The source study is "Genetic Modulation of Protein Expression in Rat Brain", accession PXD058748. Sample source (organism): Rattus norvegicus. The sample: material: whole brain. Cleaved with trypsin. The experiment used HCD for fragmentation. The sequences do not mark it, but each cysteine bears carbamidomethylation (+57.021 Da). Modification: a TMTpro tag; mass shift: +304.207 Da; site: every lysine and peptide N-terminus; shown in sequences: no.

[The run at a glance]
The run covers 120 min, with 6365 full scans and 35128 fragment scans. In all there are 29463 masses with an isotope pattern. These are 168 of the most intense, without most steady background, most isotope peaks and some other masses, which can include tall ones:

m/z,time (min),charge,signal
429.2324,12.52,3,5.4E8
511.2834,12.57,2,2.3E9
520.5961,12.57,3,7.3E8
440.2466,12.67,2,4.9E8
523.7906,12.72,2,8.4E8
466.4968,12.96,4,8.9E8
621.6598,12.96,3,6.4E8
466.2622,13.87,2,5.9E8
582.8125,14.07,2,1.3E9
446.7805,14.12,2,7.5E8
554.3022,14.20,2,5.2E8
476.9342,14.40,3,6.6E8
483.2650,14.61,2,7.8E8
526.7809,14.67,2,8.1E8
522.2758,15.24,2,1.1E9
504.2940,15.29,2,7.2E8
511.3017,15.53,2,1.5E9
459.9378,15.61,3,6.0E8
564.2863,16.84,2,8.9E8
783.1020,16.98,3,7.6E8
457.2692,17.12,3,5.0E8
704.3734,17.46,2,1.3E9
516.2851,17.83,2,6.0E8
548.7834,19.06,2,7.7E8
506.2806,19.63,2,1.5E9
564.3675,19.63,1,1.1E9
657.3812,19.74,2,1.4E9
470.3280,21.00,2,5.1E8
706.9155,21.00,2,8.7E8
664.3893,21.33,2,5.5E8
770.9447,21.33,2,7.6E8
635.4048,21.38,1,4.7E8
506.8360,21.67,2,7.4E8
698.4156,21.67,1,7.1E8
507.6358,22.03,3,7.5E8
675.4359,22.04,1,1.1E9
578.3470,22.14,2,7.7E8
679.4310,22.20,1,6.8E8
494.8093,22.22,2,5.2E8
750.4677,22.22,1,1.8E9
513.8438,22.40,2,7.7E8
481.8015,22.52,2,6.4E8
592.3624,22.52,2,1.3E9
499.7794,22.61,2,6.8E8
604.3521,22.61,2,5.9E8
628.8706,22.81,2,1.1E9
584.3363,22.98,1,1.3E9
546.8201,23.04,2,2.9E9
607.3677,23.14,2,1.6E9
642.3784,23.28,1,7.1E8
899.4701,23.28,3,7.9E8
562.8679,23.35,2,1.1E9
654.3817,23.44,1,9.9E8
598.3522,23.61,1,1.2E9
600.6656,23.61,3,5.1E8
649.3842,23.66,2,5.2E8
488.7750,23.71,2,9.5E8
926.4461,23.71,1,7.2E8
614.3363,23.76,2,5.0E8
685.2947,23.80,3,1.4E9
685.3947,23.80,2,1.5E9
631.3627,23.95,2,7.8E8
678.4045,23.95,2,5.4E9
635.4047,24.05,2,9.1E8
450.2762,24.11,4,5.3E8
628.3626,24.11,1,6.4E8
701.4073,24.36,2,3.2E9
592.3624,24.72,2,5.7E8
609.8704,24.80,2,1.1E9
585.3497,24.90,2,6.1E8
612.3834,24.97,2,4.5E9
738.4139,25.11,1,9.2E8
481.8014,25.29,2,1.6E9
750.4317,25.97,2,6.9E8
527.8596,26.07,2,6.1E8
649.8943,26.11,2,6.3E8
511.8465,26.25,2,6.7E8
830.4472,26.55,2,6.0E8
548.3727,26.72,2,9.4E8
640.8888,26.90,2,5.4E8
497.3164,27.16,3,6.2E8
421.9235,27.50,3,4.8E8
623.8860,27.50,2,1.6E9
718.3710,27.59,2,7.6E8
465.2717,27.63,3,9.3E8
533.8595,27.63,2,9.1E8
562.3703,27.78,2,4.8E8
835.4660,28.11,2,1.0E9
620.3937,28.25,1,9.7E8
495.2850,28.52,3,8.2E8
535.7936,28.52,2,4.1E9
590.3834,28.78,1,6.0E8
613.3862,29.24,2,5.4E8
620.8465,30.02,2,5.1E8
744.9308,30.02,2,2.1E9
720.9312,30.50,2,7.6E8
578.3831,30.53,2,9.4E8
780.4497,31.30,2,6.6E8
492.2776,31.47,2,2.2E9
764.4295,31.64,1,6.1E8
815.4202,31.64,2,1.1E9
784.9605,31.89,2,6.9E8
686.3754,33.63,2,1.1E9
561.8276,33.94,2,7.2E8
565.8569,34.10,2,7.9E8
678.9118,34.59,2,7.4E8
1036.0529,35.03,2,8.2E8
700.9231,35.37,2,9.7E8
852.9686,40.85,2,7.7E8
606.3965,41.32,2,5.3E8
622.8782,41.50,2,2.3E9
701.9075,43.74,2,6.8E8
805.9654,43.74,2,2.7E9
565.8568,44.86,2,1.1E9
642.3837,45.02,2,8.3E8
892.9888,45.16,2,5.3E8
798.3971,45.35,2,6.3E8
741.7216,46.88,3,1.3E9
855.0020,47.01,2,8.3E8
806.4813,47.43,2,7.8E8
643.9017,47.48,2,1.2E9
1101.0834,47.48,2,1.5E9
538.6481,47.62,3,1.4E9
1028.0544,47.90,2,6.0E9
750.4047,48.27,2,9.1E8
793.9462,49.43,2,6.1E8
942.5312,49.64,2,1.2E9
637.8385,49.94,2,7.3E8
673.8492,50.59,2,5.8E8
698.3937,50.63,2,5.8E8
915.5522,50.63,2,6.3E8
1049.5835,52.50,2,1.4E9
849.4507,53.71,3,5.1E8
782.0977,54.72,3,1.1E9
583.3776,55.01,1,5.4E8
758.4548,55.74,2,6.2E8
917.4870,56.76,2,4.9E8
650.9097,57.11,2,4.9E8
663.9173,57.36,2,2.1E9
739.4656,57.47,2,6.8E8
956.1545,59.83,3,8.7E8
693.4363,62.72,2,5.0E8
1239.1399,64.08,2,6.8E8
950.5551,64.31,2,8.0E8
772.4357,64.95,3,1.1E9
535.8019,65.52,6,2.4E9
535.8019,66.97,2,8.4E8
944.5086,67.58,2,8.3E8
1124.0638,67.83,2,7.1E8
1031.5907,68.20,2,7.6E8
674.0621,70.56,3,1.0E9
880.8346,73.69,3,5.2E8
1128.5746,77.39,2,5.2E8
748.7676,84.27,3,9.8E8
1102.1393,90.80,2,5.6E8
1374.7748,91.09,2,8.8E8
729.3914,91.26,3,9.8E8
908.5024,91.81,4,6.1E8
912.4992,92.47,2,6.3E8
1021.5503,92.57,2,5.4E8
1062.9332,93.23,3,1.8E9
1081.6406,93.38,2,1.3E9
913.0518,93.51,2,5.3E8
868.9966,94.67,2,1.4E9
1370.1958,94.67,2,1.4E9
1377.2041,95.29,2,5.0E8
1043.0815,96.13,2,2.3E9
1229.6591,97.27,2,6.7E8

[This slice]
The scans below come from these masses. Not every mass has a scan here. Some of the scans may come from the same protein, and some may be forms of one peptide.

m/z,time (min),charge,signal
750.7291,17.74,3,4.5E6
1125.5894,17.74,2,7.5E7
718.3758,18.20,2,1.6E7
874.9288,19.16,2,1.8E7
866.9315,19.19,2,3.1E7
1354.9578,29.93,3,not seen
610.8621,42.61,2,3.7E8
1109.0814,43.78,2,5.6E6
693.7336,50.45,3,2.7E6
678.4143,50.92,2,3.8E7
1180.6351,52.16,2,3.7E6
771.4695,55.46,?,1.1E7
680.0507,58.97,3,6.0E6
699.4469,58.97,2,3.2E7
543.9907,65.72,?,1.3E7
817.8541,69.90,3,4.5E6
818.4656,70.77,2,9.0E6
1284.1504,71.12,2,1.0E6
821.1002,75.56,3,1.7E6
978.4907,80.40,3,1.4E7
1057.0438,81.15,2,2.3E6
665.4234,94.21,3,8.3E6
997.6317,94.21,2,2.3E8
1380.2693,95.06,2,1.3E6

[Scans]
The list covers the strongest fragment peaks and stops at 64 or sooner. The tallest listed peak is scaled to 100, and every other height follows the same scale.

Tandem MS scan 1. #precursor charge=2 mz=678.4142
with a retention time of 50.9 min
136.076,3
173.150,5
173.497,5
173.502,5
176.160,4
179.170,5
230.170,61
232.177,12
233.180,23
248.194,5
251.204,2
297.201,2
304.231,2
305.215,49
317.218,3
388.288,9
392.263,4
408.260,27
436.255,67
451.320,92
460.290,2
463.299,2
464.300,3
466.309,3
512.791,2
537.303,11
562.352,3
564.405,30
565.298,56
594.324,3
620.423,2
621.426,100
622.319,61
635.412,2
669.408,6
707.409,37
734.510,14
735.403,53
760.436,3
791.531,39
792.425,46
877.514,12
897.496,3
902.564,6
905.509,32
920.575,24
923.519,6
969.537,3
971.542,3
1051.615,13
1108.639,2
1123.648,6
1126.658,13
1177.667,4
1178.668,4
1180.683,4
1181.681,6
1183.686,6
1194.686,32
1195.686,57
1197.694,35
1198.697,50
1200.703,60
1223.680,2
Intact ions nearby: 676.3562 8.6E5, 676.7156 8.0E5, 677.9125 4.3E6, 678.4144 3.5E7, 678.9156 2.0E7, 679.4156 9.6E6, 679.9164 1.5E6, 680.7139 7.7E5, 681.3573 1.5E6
Possible peptides:
1. MEGIGLK (very strong)
Source protein: PRA1 family protein 3 (Arl6ip5, Q9ES40)
Explained peaks: {"305.215": "tag ion", "408.260": "a1", "436.255": "b1", "451.320": "y1", "537.303": "a2", "564.405": "y2", "565.298": "b2", "594.324": "a3", "621.426": "y3", "622.319": "b3", "669.408": "precursor-H2O 2+", "707.409": "a4", "734.510": "y4", "735.403": "b4", "791.531": "y5", "792.425": "b5", "877.514": "a6", "902.564": "y6-H2O", "905.509": "b6", "920.575": "y6"}

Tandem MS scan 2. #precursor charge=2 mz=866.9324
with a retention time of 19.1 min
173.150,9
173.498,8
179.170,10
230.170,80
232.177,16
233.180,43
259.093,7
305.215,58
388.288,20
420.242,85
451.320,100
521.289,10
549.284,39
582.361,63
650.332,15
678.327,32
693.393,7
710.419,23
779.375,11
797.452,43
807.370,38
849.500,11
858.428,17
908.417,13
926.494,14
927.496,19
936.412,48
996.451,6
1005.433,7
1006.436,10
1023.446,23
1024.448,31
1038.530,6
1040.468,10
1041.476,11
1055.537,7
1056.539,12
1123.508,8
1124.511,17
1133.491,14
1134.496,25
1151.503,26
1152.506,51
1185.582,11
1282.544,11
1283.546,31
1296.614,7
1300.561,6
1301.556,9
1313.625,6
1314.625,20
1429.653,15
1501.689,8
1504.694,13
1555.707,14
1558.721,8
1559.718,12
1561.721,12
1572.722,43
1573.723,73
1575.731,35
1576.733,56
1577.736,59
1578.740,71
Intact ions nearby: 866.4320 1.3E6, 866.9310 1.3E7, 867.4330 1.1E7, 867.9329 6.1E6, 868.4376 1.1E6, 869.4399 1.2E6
Possible peptides:
1. DEEEESQMK (very strong)
Source protein: Drebrin (Dbn1, Q07266)
Explained peaks: {"259.093": "internal EE", "305.215": "tag ion", "420.242": "b1", "451.320": "y1", "521.289": "a2", "549.284": "b2", "582.361": "y2", "650.332": "a3", "678.327": "b3", "693.393": "y3-NH3", "710.419": "y3", "779.375": "a4", "797.452": "y4", "807.370": "b4", "908.417": "a5", "926.494": "y5", "936.412": "b5", "1005.433": "b6-H2O", "1023.446": "b6", "1055.537": "y6", "1123.508": "a7", "1133.491": "b7-H2O", "1151.503": "b7", "1282.544": "b8", "1313.625": "y8"}

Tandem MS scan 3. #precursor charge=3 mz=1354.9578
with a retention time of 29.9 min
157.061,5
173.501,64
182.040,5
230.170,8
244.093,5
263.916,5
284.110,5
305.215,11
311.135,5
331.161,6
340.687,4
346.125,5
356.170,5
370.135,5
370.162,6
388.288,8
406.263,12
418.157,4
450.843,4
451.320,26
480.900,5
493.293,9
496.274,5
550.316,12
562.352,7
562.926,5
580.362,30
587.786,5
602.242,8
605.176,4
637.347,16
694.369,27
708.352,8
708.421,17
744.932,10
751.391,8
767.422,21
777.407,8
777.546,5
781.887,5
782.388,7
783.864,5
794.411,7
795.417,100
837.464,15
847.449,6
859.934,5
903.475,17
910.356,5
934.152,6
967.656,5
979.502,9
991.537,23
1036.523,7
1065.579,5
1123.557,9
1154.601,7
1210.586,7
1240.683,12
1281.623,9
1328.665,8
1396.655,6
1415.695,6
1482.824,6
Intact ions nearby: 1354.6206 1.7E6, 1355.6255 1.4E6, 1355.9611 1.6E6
Possible peptides:
1. TSGSGTPSGSSADSSTSSSSSSSGVFSSSYAM[+15.9949]EQEK (strong)
Source protein: ubiquitinyl hydrolase 1 (Usp24, A0A8I6A2B7)
Explained peaks: {"305.215": "tag ion", "331.161": "internal SSGV", "406.263": "b1", "451.320": "y1", "493.293": "b2", "550.316": "b3", "562.352": "y2-H2O", "580.362": "y2", "637.347": "b4", "694.369": "b5", "708.421": "y3", "767.422": "a6", "777.407": "b6-H2O", "795.417": "b6", "837.464": "y4", "979.502": "b8", "991.537": "y6-CH4SO", "1036.523": "b9", "1123.557": "b10", "1154.601": "y7-CH4SO", "1210.586": "b11", "1281.623": "b12", "1328.665": "y9-CH4SO", "1396.655": "b13", "1415.695": "y10-CH4SO"}

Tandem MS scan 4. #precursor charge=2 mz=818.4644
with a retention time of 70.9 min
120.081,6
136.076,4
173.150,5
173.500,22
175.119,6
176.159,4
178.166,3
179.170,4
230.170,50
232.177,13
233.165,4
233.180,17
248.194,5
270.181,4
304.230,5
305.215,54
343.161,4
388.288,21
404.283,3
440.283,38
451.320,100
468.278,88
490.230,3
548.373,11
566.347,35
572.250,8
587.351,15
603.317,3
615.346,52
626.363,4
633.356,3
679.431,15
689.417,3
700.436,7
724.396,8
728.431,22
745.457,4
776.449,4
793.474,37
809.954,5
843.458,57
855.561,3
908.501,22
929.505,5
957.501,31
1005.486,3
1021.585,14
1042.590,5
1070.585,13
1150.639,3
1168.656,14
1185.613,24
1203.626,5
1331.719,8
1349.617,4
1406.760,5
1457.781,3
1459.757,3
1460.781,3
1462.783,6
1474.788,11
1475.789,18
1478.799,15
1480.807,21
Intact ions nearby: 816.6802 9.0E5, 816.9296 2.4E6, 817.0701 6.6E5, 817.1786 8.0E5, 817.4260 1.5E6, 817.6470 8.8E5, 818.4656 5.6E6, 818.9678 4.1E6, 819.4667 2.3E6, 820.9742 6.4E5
Possible peptides:
1. YFLDNLDK (very strong)
Source protein: Guanine nucleotide-binding protein subunit alpha-13 (Gna13, Q6Q7Y5)
Explained peaks: {"120.081": "Imm-F", "136.076": "Imm-Y", "305.215": "tag ion", "343.161": "internal LDN", "440.283": "a1", "451.320": "y1", "468.278": "b1", "490.230": "internal FLDN", "566.347": "y2", "587.351": "a2", "615.346": "b2", "679.431": "y3", "700.436": "a3", "728.431": "b3", "776.449": "y4-NH3", "793.474": "y4", "809.954": "precursor-NH3 2+", "843.458": "b4", "908.501": "y5", "929.505": "a5", "957.501": "b5", "1021.585": "y6", "1042.590": "a6", "1070.585": "b6", "1150.639": "y7-H2O", "1168.656": "y7", "1185.613": "b7"}

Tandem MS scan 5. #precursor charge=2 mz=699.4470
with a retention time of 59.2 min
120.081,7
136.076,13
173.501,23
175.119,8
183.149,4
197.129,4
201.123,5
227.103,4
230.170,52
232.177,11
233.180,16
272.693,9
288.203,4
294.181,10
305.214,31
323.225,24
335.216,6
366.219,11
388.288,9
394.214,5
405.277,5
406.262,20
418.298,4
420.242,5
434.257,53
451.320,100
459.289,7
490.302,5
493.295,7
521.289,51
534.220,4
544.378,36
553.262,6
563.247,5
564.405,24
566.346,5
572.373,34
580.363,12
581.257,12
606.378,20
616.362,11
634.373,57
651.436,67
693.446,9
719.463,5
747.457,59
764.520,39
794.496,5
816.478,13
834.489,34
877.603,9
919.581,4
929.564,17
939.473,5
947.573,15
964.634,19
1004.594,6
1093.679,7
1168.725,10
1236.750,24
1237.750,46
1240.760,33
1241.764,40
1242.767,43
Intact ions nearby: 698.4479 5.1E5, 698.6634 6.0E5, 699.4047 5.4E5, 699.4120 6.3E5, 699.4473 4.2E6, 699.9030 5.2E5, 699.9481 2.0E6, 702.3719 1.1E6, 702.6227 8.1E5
Possible peptides:
1. ESIISLK (strong)
Source protein: Exocyst complex component 3 (Exoc3, Q62825)
Explained peaks: {"201.123": "internal SI", "305.214": "tag ion", "406.262": "a1", "434.257": "b1", "451.320": "y1", "493.295": "a2", "521.289": "b2", "564.405": "y2", "606.378": "a3", "616.362": "b3-H2O", "634.373": "b3", "651.436": "y3", "719.463": "a4", "747.457": "b4", "764.520": "y4", "816.478": "b5-H2O", "834.489": "b5", "877.603": "y5", "919.581": "a6", "929.564": "b6-H2O", "947.573": "b6", "964.634": "y6"}

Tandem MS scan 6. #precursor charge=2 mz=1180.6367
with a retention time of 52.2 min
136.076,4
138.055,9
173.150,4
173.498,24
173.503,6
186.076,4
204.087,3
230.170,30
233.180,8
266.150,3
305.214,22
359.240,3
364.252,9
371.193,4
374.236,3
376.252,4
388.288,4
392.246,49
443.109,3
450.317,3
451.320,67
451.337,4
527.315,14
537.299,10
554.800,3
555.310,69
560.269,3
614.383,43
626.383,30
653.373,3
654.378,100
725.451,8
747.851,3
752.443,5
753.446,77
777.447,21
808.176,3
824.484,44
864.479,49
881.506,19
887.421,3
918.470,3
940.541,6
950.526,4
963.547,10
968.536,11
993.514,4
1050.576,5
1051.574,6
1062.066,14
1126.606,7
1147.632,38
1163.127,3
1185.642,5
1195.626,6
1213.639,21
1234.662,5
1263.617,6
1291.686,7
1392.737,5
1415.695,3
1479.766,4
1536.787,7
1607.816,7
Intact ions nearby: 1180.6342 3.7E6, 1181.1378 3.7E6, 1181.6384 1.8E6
Possible peptides:
1. SYVVAGSTGSPSVSYYK (very strong)
Source protein: Phosphoinositide 3-kinase regulatory subunit 4 (Pik3r4, P0C0R5)
Explained peaks: {"136.076": "Imm-Y", "305.214": "tag ion", "364.252": "a1", "371.193": "internal SPSV", "392.246": "b1", "451.320": "y1", "527.315": "a2", "537.299": "b2-H2O", "555.310": "b2", "614.383": "y2", "626.383": "a3", "654.378": "b3", "725.451": "a4", "753.446": "b4", "777.447": "y3", "824.484": "b5", "864.479": "y4", "881.506": "b6", "940.541": "a7", "950.526": "b7-H2O", "963.547": "y5", "968.536": "b7", "1050.576": "y6", "1051.574": "b8-H2O", "1126.606": "b9", "1147.632": "y7", "1185.642": "a10", "1195.626": "b10-H2O", "1213.639": "b10", "1234.662": "y8", "1291.686": "y9", "1392.737": "y10", "1479.766": "y11", "1536.787": "y12", "1607.816": "y13"}

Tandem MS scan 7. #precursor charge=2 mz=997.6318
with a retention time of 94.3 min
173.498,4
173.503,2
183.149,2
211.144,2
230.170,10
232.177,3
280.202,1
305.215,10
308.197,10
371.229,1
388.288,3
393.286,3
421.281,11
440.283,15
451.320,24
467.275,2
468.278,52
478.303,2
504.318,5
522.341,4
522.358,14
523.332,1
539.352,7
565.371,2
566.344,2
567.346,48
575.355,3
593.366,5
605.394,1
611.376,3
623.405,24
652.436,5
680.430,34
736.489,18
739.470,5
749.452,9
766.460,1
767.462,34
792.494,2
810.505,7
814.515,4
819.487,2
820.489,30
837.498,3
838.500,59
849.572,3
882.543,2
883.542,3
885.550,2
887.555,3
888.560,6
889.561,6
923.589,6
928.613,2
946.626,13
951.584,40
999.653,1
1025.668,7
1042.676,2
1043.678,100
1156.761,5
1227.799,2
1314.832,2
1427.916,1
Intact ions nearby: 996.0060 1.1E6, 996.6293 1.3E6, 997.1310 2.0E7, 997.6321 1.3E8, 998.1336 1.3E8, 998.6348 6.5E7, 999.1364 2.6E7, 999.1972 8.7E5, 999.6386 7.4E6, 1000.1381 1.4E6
Possible peptides:
1. YVISAIPPILTAK (very strong)
Source protein: Amine oxidase [flavin-containing] A (Maoa, P21396)
Explained peaks: {"183.149": "internal IP-CO", "211.144": "internal IP", "305.215": "tag ion", "308.197": "internal IPP", "371.229": "internal VISA", "421.281": "internal IPPI", "440.283": "a1", "451.320": "y1", "468.278": "b1", "522.341": "y7 2+", "522.358": "y2", "539.352": "a2", "567.346": "b2", "593.366": "internal PPILTA", "605.394": "y3-H2O", "623.405": "y3", "652.436": "a3", "680.430": "b3", "736.489": "y4", "739.470": "a4", "749.452": "b4-H2O", "767.462": "b4", "810.505": "a5", "820.489": "b5-H2O", "838.500": "b5", "849.572": "y5", "923.589": "a6", "928.613": "y6-H2O", "946.626": "y6", "951.584": "b6", "1025.668": "y7-H2O", "1043.678": "y7", "1156.761": "y8", "1227.799": "y9", "1314.832": "y10", "1427.916": "y11"}

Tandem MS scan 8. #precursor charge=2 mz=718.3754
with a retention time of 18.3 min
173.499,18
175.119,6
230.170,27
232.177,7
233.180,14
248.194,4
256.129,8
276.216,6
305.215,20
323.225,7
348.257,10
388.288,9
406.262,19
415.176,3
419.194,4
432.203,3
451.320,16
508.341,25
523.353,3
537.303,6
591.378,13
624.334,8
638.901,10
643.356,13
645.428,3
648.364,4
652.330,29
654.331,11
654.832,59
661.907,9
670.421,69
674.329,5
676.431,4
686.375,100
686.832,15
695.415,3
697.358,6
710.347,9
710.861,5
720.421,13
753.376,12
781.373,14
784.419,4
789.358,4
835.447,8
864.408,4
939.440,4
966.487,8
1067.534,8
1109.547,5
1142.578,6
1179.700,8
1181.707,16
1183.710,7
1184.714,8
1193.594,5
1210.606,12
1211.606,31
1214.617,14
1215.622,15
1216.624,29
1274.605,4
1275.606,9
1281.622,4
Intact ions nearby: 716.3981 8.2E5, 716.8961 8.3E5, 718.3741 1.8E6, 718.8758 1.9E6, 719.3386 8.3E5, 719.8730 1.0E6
Possible peptides:
1. TMDEM[+15.9949]GK (strong)
Source protein: Amine oxidase [flavin-containing] A (Maoa, P21396)
Explained peaks: {"305.215": "tag ion", "406.262": "b1", "451.320": "y1", "508.341": "y2", "537.303": "b2", "591.378": "y3-CH4SO", "624.334": "a3", "652.330": "b3", "686.375": "precursor-CH4SO 2+", "720.421": "y4-CH4SO", "753.376": "a4", "781.373": "b4", "784.419": "y4", "835.447": "y5-CH4SO", "864.408": "b5-CH4SO", "966.487": "y6-CH4SO"}

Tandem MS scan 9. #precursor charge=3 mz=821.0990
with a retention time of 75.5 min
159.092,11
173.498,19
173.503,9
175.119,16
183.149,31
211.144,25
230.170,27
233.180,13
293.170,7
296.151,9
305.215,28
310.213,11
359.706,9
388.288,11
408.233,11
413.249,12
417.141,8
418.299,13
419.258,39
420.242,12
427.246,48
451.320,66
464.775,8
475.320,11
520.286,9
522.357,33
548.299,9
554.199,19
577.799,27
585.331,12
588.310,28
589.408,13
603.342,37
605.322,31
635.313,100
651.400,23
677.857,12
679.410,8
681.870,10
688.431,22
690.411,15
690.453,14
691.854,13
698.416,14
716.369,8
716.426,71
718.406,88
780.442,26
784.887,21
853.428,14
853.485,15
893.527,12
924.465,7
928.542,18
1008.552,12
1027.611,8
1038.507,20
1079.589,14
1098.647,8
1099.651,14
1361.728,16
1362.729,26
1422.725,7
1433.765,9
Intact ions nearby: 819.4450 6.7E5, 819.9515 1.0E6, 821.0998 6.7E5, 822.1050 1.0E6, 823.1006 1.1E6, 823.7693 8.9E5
Possible peptides:
1. NPSIHWDDIADLEEAK (very strong)
Source protein: Katanin p60 ATPase-containing subunit A-like 1 (Katnal1, Q5XIK7)
Explained peaks: {"159.092": "Imm-W", "305.215": "tag ion", "417.141": "internal WDD", "419.258": "b1", "427.246": "b5 2+", "451.320": "y1", "520.286": "b6 2+", "522.357": "y2", "554.199": "internal HWDD", "577.799": "b7 2+", "585.331": "b3-H2O", "603.342": "b3", "635.313": "b8 2+", "651.400": "y3", "688.431": "a4", "691.854": "b9 2+", "698.416": "b4-H2O", "716.426": "b4", "780.442": "y4", "784.887": "b11 2+", "853.485": "b5", "893.527": "y5", "1008.552": "y6", "1079.589": "y7", "1422.725": "y10"}

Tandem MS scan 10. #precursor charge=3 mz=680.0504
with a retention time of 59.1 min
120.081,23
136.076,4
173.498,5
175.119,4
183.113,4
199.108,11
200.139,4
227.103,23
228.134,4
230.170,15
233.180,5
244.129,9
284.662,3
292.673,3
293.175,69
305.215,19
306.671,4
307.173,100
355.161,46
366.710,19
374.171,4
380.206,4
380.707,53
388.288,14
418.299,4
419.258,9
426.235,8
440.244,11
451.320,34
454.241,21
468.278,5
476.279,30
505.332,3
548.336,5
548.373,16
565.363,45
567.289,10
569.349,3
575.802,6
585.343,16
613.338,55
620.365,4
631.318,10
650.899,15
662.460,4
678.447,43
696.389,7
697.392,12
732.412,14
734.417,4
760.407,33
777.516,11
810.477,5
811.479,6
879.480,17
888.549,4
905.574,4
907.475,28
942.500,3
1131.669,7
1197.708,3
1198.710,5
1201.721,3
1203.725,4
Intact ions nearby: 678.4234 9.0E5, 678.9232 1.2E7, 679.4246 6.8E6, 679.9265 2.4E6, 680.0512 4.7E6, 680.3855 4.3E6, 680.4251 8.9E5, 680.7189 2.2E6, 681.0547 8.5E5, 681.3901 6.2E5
Possible peptides:
1. NGHFFPEQVLNK (very strong)
Source protein: Phosphoinositide 3-kinase regulatory subunit 4 (Pik3r4, P0C0R5)
Explained peaks: {"120.081": "Imm-F", "199.108": "internal PE-CO", "200.139": "internal QV-CO", "227.103": "internal PE", "228.134": "internal QV", "305.215": "tag ion", "307.173": "b3 2+", "355.161": "internal PEQ", "374.171": "internal FPE", "380.707": "b4 2+", "419.258": "b1", "451.320": "y1", "454.241": "b5 2+", "476.279": "b2", "548.336": "y2-NH3", "565.363": "y2", "567.289": "b7 2+", "585.343": "a3", "613.338": "b3", "631.318": "b8 2+", "678.447": "y3", "732.412": "a4", "760.407": "b4", "777.516": "y4", "879.480": "a5", "888.549": "y5-NH3", "905.574": "y5", "907.475": "b5", "1131.669": "y7"}

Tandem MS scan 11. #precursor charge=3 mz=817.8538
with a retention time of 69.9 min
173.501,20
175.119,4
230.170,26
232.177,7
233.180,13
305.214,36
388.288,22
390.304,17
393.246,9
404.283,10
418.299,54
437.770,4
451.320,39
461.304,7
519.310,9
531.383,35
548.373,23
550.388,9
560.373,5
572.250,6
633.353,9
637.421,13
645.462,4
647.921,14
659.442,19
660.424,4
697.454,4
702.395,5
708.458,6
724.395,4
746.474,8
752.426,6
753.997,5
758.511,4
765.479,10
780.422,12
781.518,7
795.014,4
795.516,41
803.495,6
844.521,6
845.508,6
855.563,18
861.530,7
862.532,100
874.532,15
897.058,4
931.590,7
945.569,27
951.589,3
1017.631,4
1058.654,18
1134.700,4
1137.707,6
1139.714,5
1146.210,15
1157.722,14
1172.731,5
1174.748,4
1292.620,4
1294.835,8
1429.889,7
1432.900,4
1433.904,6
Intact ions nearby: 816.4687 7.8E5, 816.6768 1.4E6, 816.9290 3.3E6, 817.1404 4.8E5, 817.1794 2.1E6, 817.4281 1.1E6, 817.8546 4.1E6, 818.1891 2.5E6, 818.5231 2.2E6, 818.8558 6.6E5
Possible peptides:
1. LLQSGAALVKPGASVK (very strong)
Source protein: Ig-like domain-containing protein (A0ABK0L975)
Explained peaks: {"305.214": "tag ion", "390.304": "a1", "418.299": "b1", "451.320": "y1", "531.383": "b2", "550.388": "y2", "637.421": "y3", "645.462": "internal LVK", "647.921": "y7 2+", "659.442": "b3", "697.454": "y8 2+", "708.458": "y4", "746.474": "b4", "753.997": "y9 2+", "765.479": "y5", "795.516": "b10 2+", "803.495": "b5", "844.521": "y6-H2O", "845.508": "y6-NH3", "862.532": "y6", "874.532": "b6", "897.058": "y13 2+", "945.569": "b7", "951.589": "b14 2+", "1017.631": "y15 2+", "1058.654": "b8", "1139.714": "b9-H2O", "1157.722": "b9", "1294.835": "y7"}

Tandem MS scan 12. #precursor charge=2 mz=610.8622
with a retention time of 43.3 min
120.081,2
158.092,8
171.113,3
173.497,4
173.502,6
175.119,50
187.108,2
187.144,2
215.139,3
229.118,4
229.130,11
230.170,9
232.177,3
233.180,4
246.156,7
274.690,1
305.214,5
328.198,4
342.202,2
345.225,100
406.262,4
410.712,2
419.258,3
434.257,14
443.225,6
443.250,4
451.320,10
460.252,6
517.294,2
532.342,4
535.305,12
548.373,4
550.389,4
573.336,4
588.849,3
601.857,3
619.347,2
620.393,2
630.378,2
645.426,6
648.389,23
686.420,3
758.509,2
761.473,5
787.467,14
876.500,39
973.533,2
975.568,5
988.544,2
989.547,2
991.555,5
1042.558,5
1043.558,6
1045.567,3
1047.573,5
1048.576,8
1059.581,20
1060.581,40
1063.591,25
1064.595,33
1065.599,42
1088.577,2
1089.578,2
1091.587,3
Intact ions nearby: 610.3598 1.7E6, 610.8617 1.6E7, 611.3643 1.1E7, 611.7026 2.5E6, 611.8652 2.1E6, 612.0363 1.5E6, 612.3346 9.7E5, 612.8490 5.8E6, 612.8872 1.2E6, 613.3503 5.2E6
Possible peptides:
1. ETLIDVAR (strong)
Source protein: T-complex protein 1 subunit zeta (Cct6a, F7ELS2)
Explained peaks: {"158.092": "y1-NH3", "171.113": "internal VA", "175.119": "y1", "187.144": "internal TL-CO", "215.139": "internal TL", "229.118": "internal ID", "229.130": "y2-NH3", "246.156": "y2", "305.214": "tag ion", "328.198": "y3-NH3", "342.202": "internal LID", "345.225": "y3", "406.262": "a1", "434.257": "b1", "443.225": "y4-NH3", "443.250": "internal TLID", "460.252": "y4", "517.294": "b2-H2O", "535.305": "b2", "573.336": "y5", "601.857": "precursor-H2O 2+", "620.393": "a3", "630.378": "b3-H2O", "648.389": "b3", "686.420": "y6", "761.473": "b4", "787.467": "y7", "876.500": "b5", "975.568": "b6"}

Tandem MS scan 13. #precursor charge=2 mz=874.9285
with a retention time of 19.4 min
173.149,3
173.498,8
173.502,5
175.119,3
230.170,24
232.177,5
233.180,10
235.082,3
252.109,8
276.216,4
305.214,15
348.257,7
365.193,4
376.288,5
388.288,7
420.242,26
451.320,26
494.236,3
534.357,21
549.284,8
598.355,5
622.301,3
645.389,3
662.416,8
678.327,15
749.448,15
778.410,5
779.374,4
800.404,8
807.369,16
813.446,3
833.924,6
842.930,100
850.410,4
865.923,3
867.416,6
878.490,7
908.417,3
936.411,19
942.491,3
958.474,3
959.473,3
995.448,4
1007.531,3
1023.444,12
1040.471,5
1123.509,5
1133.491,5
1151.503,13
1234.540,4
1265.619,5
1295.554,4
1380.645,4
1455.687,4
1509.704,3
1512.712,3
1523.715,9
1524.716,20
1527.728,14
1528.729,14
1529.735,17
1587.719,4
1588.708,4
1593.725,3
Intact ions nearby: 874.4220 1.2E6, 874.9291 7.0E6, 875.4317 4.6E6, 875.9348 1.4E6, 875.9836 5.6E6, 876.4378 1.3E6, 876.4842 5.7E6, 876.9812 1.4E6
Against scan 2, the neutral mass is about 15.99 Da heavier. Shared peaks include that scan's b1, b2, b3, b4, b5, b6, b7 and y1. Moved by the same mass: that scan's y2 to 598.355, y4 to 813.446, y5 to 942.491.
Possible peptides:
1. DEEEESQM[+15.9949]K (very strong)
Source protein: Drebrin (Dbn1, Q07266)
Explained peaks: {"305.214": "tag ion", "420.242": "b1", "451.320": "y1", "534.357": "y2-CH4SO", "549.284": "b2", "598.355": "y2", "662.416": "y3-CH4SO", "678.327": "b3", "749.448": "y4-CH4SO", "779.374": "a4", "807.369": "b4", "813.446": "y4", "842.930": "precursor-CH4SO 2+", "865.923": "precursor-H2O 2+", "878.490": "y5-CH4SO", "908.417": "a5", "936.411": "b5", "942.491": "y5", "995.448": "a6", "1007.531": "y6-CH4SO", "1023.444": "b6", "1123.509": "a7", "1133.491": "b7-H2O", "1151.503": "b7", "1234.540": "b8-CH4SO", "1265.619": "y8-CH4SO"}

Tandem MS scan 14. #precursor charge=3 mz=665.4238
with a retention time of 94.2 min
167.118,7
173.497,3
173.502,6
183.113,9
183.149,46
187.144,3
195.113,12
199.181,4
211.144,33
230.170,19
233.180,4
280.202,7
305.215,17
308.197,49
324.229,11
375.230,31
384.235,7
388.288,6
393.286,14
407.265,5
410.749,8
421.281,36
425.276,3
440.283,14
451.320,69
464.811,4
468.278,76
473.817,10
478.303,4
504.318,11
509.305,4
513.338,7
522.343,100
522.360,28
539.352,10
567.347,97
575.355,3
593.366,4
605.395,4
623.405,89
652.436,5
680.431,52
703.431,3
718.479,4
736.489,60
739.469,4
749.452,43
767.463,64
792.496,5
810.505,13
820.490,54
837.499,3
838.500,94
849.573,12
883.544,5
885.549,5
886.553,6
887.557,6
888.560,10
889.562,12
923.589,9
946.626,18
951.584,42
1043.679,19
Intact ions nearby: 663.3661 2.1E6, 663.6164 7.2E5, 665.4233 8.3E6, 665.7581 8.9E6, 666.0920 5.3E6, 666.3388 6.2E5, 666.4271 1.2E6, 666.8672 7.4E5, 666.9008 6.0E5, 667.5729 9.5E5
The same neutral mass as scan 7, in a different charge state and at about the same time. The peaks in common include that scan's y1, y2, y3, y4, y5, y6, y7 and y7 2+.
Possible peptides:
1. YVISAIPPILTAK (very strong)
Source protein: Amine oxidase [flavin-containing] A (Maoa, P21396)
Explained peaks: {"167.118": "internal PP-CO", "183.149": "internal IP-CO", "195.113": "internal PP", "211.144": "internal IP", "305.215": "tag ion", "308.197": "internal IPP", "324.229": "internal PIL", "421.281": "internal IPPI", "425.276": "internal PILT", "440.283": "a1", "451.320": "y1", "464.811": "y6-H2O 2+", "468.278": "b1", "473.817": "y6 2+", "513.338": "y7-H2O 2+", "522.343": "y7 2+", "522.360": "y2", "539.352": "a2", "567.347": "b2", "593.366": "internal PPILTA", "605.395": "y3-H2O", "623.405": "y3", "652.436": "a3", "680.431": "b3", "718.479": "y4-H2O", "736.489": "y4", "739.469": "a4", "749.452": "b4-H2O", "767.463": "b4", "810.505": "a5", "820.490": "b5-H2O", "838.500": "b5", "849.573": "y5", "923.589": "a6", "946.626": "y6", "951.584": "b6", "1043.679": "y7"}

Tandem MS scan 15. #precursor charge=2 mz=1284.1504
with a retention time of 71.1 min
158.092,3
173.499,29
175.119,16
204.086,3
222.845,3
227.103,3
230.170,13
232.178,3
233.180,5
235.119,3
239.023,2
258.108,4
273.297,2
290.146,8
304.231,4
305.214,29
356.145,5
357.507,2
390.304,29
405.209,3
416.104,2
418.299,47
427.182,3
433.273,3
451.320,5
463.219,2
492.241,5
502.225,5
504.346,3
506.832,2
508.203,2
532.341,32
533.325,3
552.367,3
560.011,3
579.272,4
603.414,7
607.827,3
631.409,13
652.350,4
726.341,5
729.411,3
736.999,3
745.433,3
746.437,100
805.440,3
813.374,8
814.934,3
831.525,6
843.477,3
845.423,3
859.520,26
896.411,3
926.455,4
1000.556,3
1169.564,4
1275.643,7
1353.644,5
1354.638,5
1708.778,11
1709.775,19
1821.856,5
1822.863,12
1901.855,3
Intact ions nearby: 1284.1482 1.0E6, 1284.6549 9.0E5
Possible peptides:
1. INVDIPEEANQNLSFSSTER (very strong)
Source protein: Leucine rich repeat containing 40 (Lrrc40, A0A8I6GL58)
Explained peaks: {"158.092": "y1-NH3", "175.119": "y1", "227.103": "internal PE", "305.214": "tag ion", "356.145": "internal PEE", "390.304": "a1", "405.209": "y3", "418.299": "b1", "427.182": "internal PEEA", "492.241": "y4", "504.346": "a2", "532.341": "b2", "579.272": "y5", "603.414": "a3", "631.409": "b3", "726.341": "y6", "729.411": "b4-NH3", "746.437": "b4", "813.374": "y7", "831.525": "a5", "859.520": "b5", "926.455": "y8", "1275.643": "precursor-NH3 2+", "1353.644": "y12", "1354.638": "y12 M+1", "1708.778": "y15", "1709.775": "y15 M+1", "1821.856": "y16"}

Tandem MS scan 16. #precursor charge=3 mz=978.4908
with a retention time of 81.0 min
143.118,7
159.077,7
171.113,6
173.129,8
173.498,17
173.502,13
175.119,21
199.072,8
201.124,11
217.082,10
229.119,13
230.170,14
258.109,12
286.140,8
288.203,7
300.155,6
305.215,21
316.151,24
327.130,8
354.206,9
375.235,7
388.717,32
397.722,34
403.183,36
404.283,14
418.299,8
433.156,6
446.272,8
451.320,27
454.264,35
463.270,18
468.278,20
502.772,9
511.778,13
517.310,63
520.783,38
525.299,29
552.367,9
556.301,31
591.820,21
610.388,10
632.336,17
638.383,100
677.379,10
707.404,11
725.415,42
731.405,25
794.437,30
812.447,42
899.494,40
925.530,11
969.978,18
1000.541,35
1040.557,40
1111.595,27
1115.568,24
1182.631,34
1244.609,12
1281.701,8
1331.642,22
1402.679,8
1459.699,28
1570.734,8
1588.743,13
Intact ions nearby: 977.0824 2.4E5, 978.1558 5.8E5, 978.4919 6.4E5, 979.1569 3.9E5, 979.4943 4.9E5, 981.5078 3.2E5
Possible peptides:
1. YGISSLDAAVEGASEDM[+15.9949]SVVDAASLR (strong)
Source protein: Mitochondrial fission factor (Mff, A0A0G2K2M2)
Explained peaks: {"143.118": "internal GI-CO", "159.077": "internal AS", "171.113": "internal GI", "173.129": "internal IS-CO", "175.119": "y1", "199.072": "internal SE-H2O", "201.124": "internal IS", "217.082": "internal SE", "229.119": "internal LD", "258.109": "internal DAA", "286.140": "internal VEG", "288.203": "y2", "300.155": "internal LDA", "305.215": "tag ion", "316.151": "internal SLD", "375.235": "y3", "403.183": "internal SSLD", "446.272": "y4", "468.278": "b1", "517.310": "y5", "525.299": "b2", "610.388": "a3", "632.336": "y6", "638.383": "b3", "707.404": "b4-H2O", "725.415": "b4", "731.405": "y7", "794.437": "b5-H2O", "812.447": "b5", "899.494": "y9-H2O", "925.530": "b6", "1000.541": "y10-CH4SO", "1040.557": "b7", "1111.595": "b8", "1115.568": "y11-CH4SO", "1182.631": "b9", "1244.609": "y12-CH4SO", "1281.701": "b10", "1331.642": "y13-CH4SO", "1402.679": "y14-CH4SO", "1459.699": "y15-CH4SO", "1588.743": "y16-CH4SO"}

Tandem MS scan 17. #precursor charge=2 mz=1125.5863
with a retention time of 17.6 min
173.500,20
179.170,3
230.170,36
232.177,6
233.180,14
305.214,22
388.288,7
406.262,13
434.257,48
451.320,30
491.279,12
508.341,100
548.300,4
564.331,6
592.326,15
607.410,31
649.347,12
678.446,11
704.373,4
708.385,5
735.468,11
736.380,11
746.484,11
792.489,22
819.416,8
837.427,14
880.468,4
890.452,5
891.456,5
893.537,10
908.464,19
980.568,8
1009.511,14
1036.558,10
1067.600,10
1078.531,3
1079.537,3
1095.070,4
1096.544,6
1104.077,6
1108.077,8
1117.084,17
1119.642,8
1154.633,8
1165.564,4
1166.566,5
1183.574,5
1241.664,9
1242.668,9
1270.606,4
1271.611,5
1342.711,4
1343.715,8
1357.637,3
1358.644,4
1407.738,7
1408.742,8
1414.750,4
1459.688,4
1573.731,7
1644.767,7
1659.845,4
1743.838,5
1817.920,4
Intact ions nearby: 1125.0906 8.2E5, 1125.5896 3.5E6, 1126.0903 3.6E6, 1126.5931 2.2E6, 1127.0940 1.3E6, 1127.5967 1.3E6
Possible peptides:
1. EGTGSTATSSSSTGGAVGK (very strong)
Source protein: Eukaryotic translation initiation factor 3 subunit H (Eif3h, Q6P9U8)
Explained peaks: {"305.214": "tag ion", "406.262": "a1", "434.257": "b1", "451.320": "y1", "491.279": "b2", "508.341": "y2", "564.331": "a3", "592.326": "b3", "607.410": "y3", "649.347": "b4", "678.446": "y4", "708.385": "a5", "735.468": "y5", "736.380": "b5", "792.489": "y6", "819.416": "b6-H2O", "837.427": "b6", "880.468": "a7", "890.452": "b7-H2O", "891.456": "b7-H2O M+1", "893.537": "y7", "908.464": "b7", "980.568": "y8", "1009.511": "b8", "1067.600": "y9", "1078.531": "b9-H2O", "1079.537": "b9-H2O M+1", "1096.544": "b9", "1117.084": "precursor-NH3 2+", "1154.633": "y10", "1165.564": "b10-H2O", "1166.566": "b10-H2O M+1", "1183.574": "b10", "1241.664": "y11", "1242.668": "y11 M+1", "1270.606": "b11", "1271.611": "b11 M+1", "1342.711": "y12", "1357.637": "b12", "1358.644": "b12 M+1"}

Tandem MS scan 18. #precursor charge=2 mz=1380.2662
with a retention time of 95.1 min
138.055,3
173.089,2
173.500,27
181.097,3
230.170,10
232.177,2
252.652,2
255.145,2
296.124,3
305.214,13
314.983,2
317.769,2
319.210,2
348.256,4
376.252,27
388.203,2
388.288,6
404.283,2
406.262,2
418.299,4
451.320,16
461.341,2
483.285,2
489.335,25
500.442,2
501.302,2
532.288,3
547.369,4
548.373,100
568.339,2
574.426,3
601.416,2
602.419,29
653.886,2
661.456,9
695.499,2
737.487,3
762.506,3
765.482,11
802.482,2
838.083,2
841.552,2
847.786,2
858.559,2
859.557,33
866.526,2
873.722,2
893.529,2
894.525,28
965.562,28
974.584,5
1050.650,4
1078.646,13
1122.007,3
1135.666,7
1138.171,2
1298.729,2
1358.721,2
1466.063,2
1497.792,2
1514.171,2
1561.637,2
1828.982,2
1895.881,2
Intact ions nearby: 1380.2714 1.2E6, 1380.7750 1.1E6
Possible peptides:
1. ALLYEAIGYSETAVDPTLPK (very strong)
Source protein: Vacuolar protein sorting 13 homolog A (Vps13a, A0A8I5ZVN0)
Explained peaks: {"305.214": "tag ion", "348.256": "a1", "376.252": "b1", "451.320": "y1", "461.341": "a2", "489.335": "b2", "548.373": "y2", "574.426": "a3", "602.419": "b3", "661.456": "y3", "737.487": "a4", "762.506": "y4", "765.482": "b4", "841.552": "y5-H2O", "859.557": "y5", "866.526": "a5", "894.525": "b5", "965.562": "b6", "974.584": "y6", "1050.650": "a7", "1078.646": "b7", "1135.666": "b8", "1298.729": "b9"}

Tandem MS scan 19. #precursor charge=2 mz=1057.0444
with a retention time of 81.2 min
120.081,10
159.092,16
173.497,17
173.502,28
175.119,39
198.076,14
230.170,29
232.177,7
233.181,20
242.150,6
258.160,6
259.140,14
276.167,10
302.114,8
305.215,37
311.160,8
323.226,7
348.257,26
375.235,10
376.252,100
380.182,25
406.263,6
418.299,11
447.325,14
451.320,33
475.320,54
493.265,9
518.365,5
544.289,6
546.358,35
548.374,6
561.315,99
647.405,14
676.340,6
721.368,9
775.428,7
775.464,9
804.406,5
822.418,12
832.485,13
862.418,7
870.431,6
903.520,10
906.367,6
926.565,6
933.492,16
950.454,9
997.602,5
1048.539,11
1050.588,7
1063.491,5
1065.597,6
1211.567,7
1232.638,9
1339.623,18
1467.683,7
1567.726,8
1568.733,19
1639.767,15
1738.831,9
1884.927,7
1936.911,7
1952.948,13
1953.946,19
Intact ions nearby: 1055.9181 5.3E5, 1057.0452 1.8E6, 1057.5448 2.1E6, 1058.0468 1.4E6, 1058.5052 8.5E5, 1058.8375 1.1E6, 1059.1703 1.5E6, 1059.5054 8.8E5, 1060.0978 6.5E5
Possible peptides:
1. AVATQGAFNSWDWVTR (very strong)
Source protein: Contactin-associated protein 1 (Cntnap1, P97846)
Explained peaks: {"120.081": "Imm-F", "159.092": "Imm-W", "175.119": "y1", "259.140": "y2-NH3", "276.167": "y2", "302.114": "internal WD", "305.215": "tag ion", "348.257": "a1", "375.235": "y3", "376.252": "b1", "447.325": "a2", "475.320": "b2", "518.365": "a3", "544.289": "y4-NH3", "546.358": "b3", "561.315": "y4", "647.405": "b4", "676.340": "y5", "775.464": "b5", "832.485": "b6", "862.418": "y6", "903.520": "b7", "1048.539": "precursor-NH3 2+", "1050.588": "b8", "1063.491": "y8", "1567.726": "y13"}

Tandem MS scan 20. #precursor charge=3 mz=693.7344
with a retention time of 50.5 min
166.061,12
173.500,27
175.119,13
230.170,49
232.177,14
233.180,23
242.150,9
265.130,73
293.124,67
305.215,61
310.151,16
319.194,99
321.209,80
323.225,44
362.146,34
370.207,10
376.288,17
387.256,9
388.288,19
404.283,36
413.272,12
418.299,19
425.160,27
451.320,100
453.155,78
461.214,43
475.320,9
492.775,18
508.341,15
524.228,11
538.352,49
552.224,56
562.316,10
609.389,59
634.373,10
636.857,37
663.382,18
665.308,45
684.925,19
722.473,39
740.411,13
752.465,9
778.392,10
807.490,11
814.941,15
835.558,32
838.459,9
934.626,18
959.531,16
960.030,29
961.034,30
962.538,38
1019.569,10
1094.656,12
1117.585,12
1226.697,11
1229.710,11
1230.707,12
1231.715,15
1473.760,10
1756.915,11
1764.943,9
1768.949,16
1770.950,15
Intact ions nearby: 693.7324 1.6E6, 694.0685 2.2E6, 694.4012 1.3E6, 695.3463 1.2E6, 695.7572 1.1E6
Possible peptides:
1. VAGMLQRPDQLDK (strong)
Source protein: Exocyst complex component 3 (Exoc3, Q62825)
Explained peaks: {"305.215": "tag ion", "376.288": "a1", "404.283": "b1", "451.320": "y1", "475.320": "b2", "636.857": "b9 2+", "663.382": "b4", "807.490": "y4", "814.941": "b12 2+", "838.459": "y12 2+", "1019.569": "y6"}

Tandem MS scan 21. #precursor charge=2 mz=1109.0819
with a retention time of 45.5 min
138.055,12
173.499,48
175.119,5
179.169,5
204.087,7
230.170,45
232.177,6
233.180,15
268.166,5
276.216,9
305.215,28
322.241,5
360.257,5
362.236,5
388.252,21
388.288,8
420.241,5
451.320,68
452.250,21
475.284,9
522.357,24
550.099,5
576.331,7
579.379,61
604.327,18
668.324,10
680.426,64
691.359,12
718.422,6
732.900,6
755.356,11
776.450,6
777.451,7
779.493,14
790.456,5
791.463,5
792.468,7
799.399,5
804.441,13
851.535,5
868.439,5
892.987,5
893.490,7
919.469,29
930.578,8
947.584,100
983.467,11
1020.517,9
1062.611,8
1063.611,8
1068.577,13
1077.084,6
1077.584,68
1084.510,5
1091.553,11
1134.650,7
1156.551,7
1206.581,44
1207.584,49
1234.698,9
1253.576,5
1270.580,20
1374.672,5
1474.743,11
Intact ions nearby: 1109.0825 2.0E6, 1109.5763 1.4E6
Possible peptides:
1. M[+15.9949]SESLDTADPAVTGAK (very strong)
Source protein: Ras-related protein Rab-3A (Rab3a, P63012)
Explained peaks: {"268.166": "internal PAV", "305.215": "tag ion", "451.320": "y1", "452.250": "b1", "475.284": "b2-CH4SO", "522.357": "y2", "579.379": "y3", "604.327": "b3-CH4SO", "668.324": "b3", "680.426": "y4", "691.359": "b4-CH4SO", "755.356": "b4", "779.493": "y5", "804.441": "b5-CH4SO", "868.439": "b5", "919.469": "b6-CH4SO", "947.584": "y7", "983.467": "b6", "1020.517": "b7-CH4SO", "1062.611": "y8", "1063.611": "y8 M+1", "1077.084": "precursor-CH4SO 2+", "1084.510": "b7", "1091.553": "b8-CH4SO", "1206.581": "b9-CH4SO", "1207.584": "b9-CH4SO M+1", "1234.698": "y10", "1270.580": "b9", "1374.672": "b11-CH4SO"}

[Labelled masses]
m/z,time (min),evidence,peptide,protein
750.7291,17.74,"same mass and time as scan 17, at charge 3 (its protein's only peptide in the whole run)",EGTGSTATSSSSTGGAVGK,Eif3h (rests on one peptide)
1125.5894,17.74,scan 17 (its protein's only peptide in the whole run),EGTGSTATSSSSTGGAVGK,Eif3h (rests on one peptide)
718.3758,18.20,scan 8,TMDEM[+15.9949]GK,Maoa
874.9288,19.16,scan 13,DEEEESQM[+15.9949]K,Dbn1
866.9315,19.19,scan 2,DEEEESQMK,Dbn1
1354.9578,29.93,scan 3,TSGSGTPSGSSADSSTSSSSSSSGVFSSSYAM[+15.9949]EQEK,Usp24
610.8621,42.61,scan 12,ETLIDVAR,Cct6a
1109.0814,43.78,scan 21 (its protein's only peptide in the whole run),M[+15.9949]SESLDTADPAVTGAK,Rab3a (rests on one peptide)
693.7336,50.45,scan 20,VAGMLQRPDQLDK,Exoc3
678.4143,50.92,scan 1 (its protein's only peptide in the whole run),MEGIGLK,Arl6ip5 (rests on one peptide)
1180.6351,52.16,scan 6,SYVVAGSTGSPSVSYYK,Pik3r4
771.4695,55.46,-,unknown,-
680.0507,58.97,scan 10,NGHFFPEQVLNK,Pik3r4
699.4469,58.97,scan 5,ESIISLK,Exoc3
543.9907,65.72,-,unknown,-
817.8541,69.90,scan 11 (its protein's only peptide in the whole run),LLQSGAALVKPGASVK,Ig-like domain-containing protein (A0ABK0L975) (rests on one peptide)
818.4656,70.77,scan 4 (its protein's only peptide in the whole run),YFLDNLDK,Gna13 (rests on one peptide)
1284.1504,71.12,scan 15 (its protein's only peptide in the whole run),INVDIPEEANQNLSFSSTER,Lrrc40 (rests on one peptide)
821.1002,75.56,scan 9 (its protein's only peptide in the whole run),NPSIHWDDIADLEEAK,Katnal1 (rests on one peptide)
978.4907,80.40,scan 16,YGISSLDAAVEGASEDM[+15.9949]SVVDAASLR,Mff
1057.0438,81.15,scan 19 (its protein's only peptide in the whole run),AVATQGAFNSWDWVTR,Cntnap1 (rests on one peptide)
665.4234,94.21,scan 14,YVISAIPPILTAK,Maoa
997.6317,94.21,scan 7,YVISAIPPILTAK,Maoa
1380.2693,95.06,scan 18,ALLYEAIGYSETAVDPTLPK,Vps13a

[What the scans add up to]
- Scans 5 and 20: 2 peptides of Exocyst complex component 3 (Exoc3, Q62825). These scans cover residues 26-38 and 512-518 of its 755 residues.
- Scans 6 and 10: 2 peptides of Phosphoinositide 3-kinase regulatory subunit 4 (Pik3r4, P0C0R5). These scans cover residues 269-280 and 1276-1292 of its 1358 residues.
- Scans 7, 8 and 14: 2 peptides of Amine oxidase [flavin-containing] A (Maoa, P21396). These scans cover residues 130-136 and 268-280 of its 526 residues.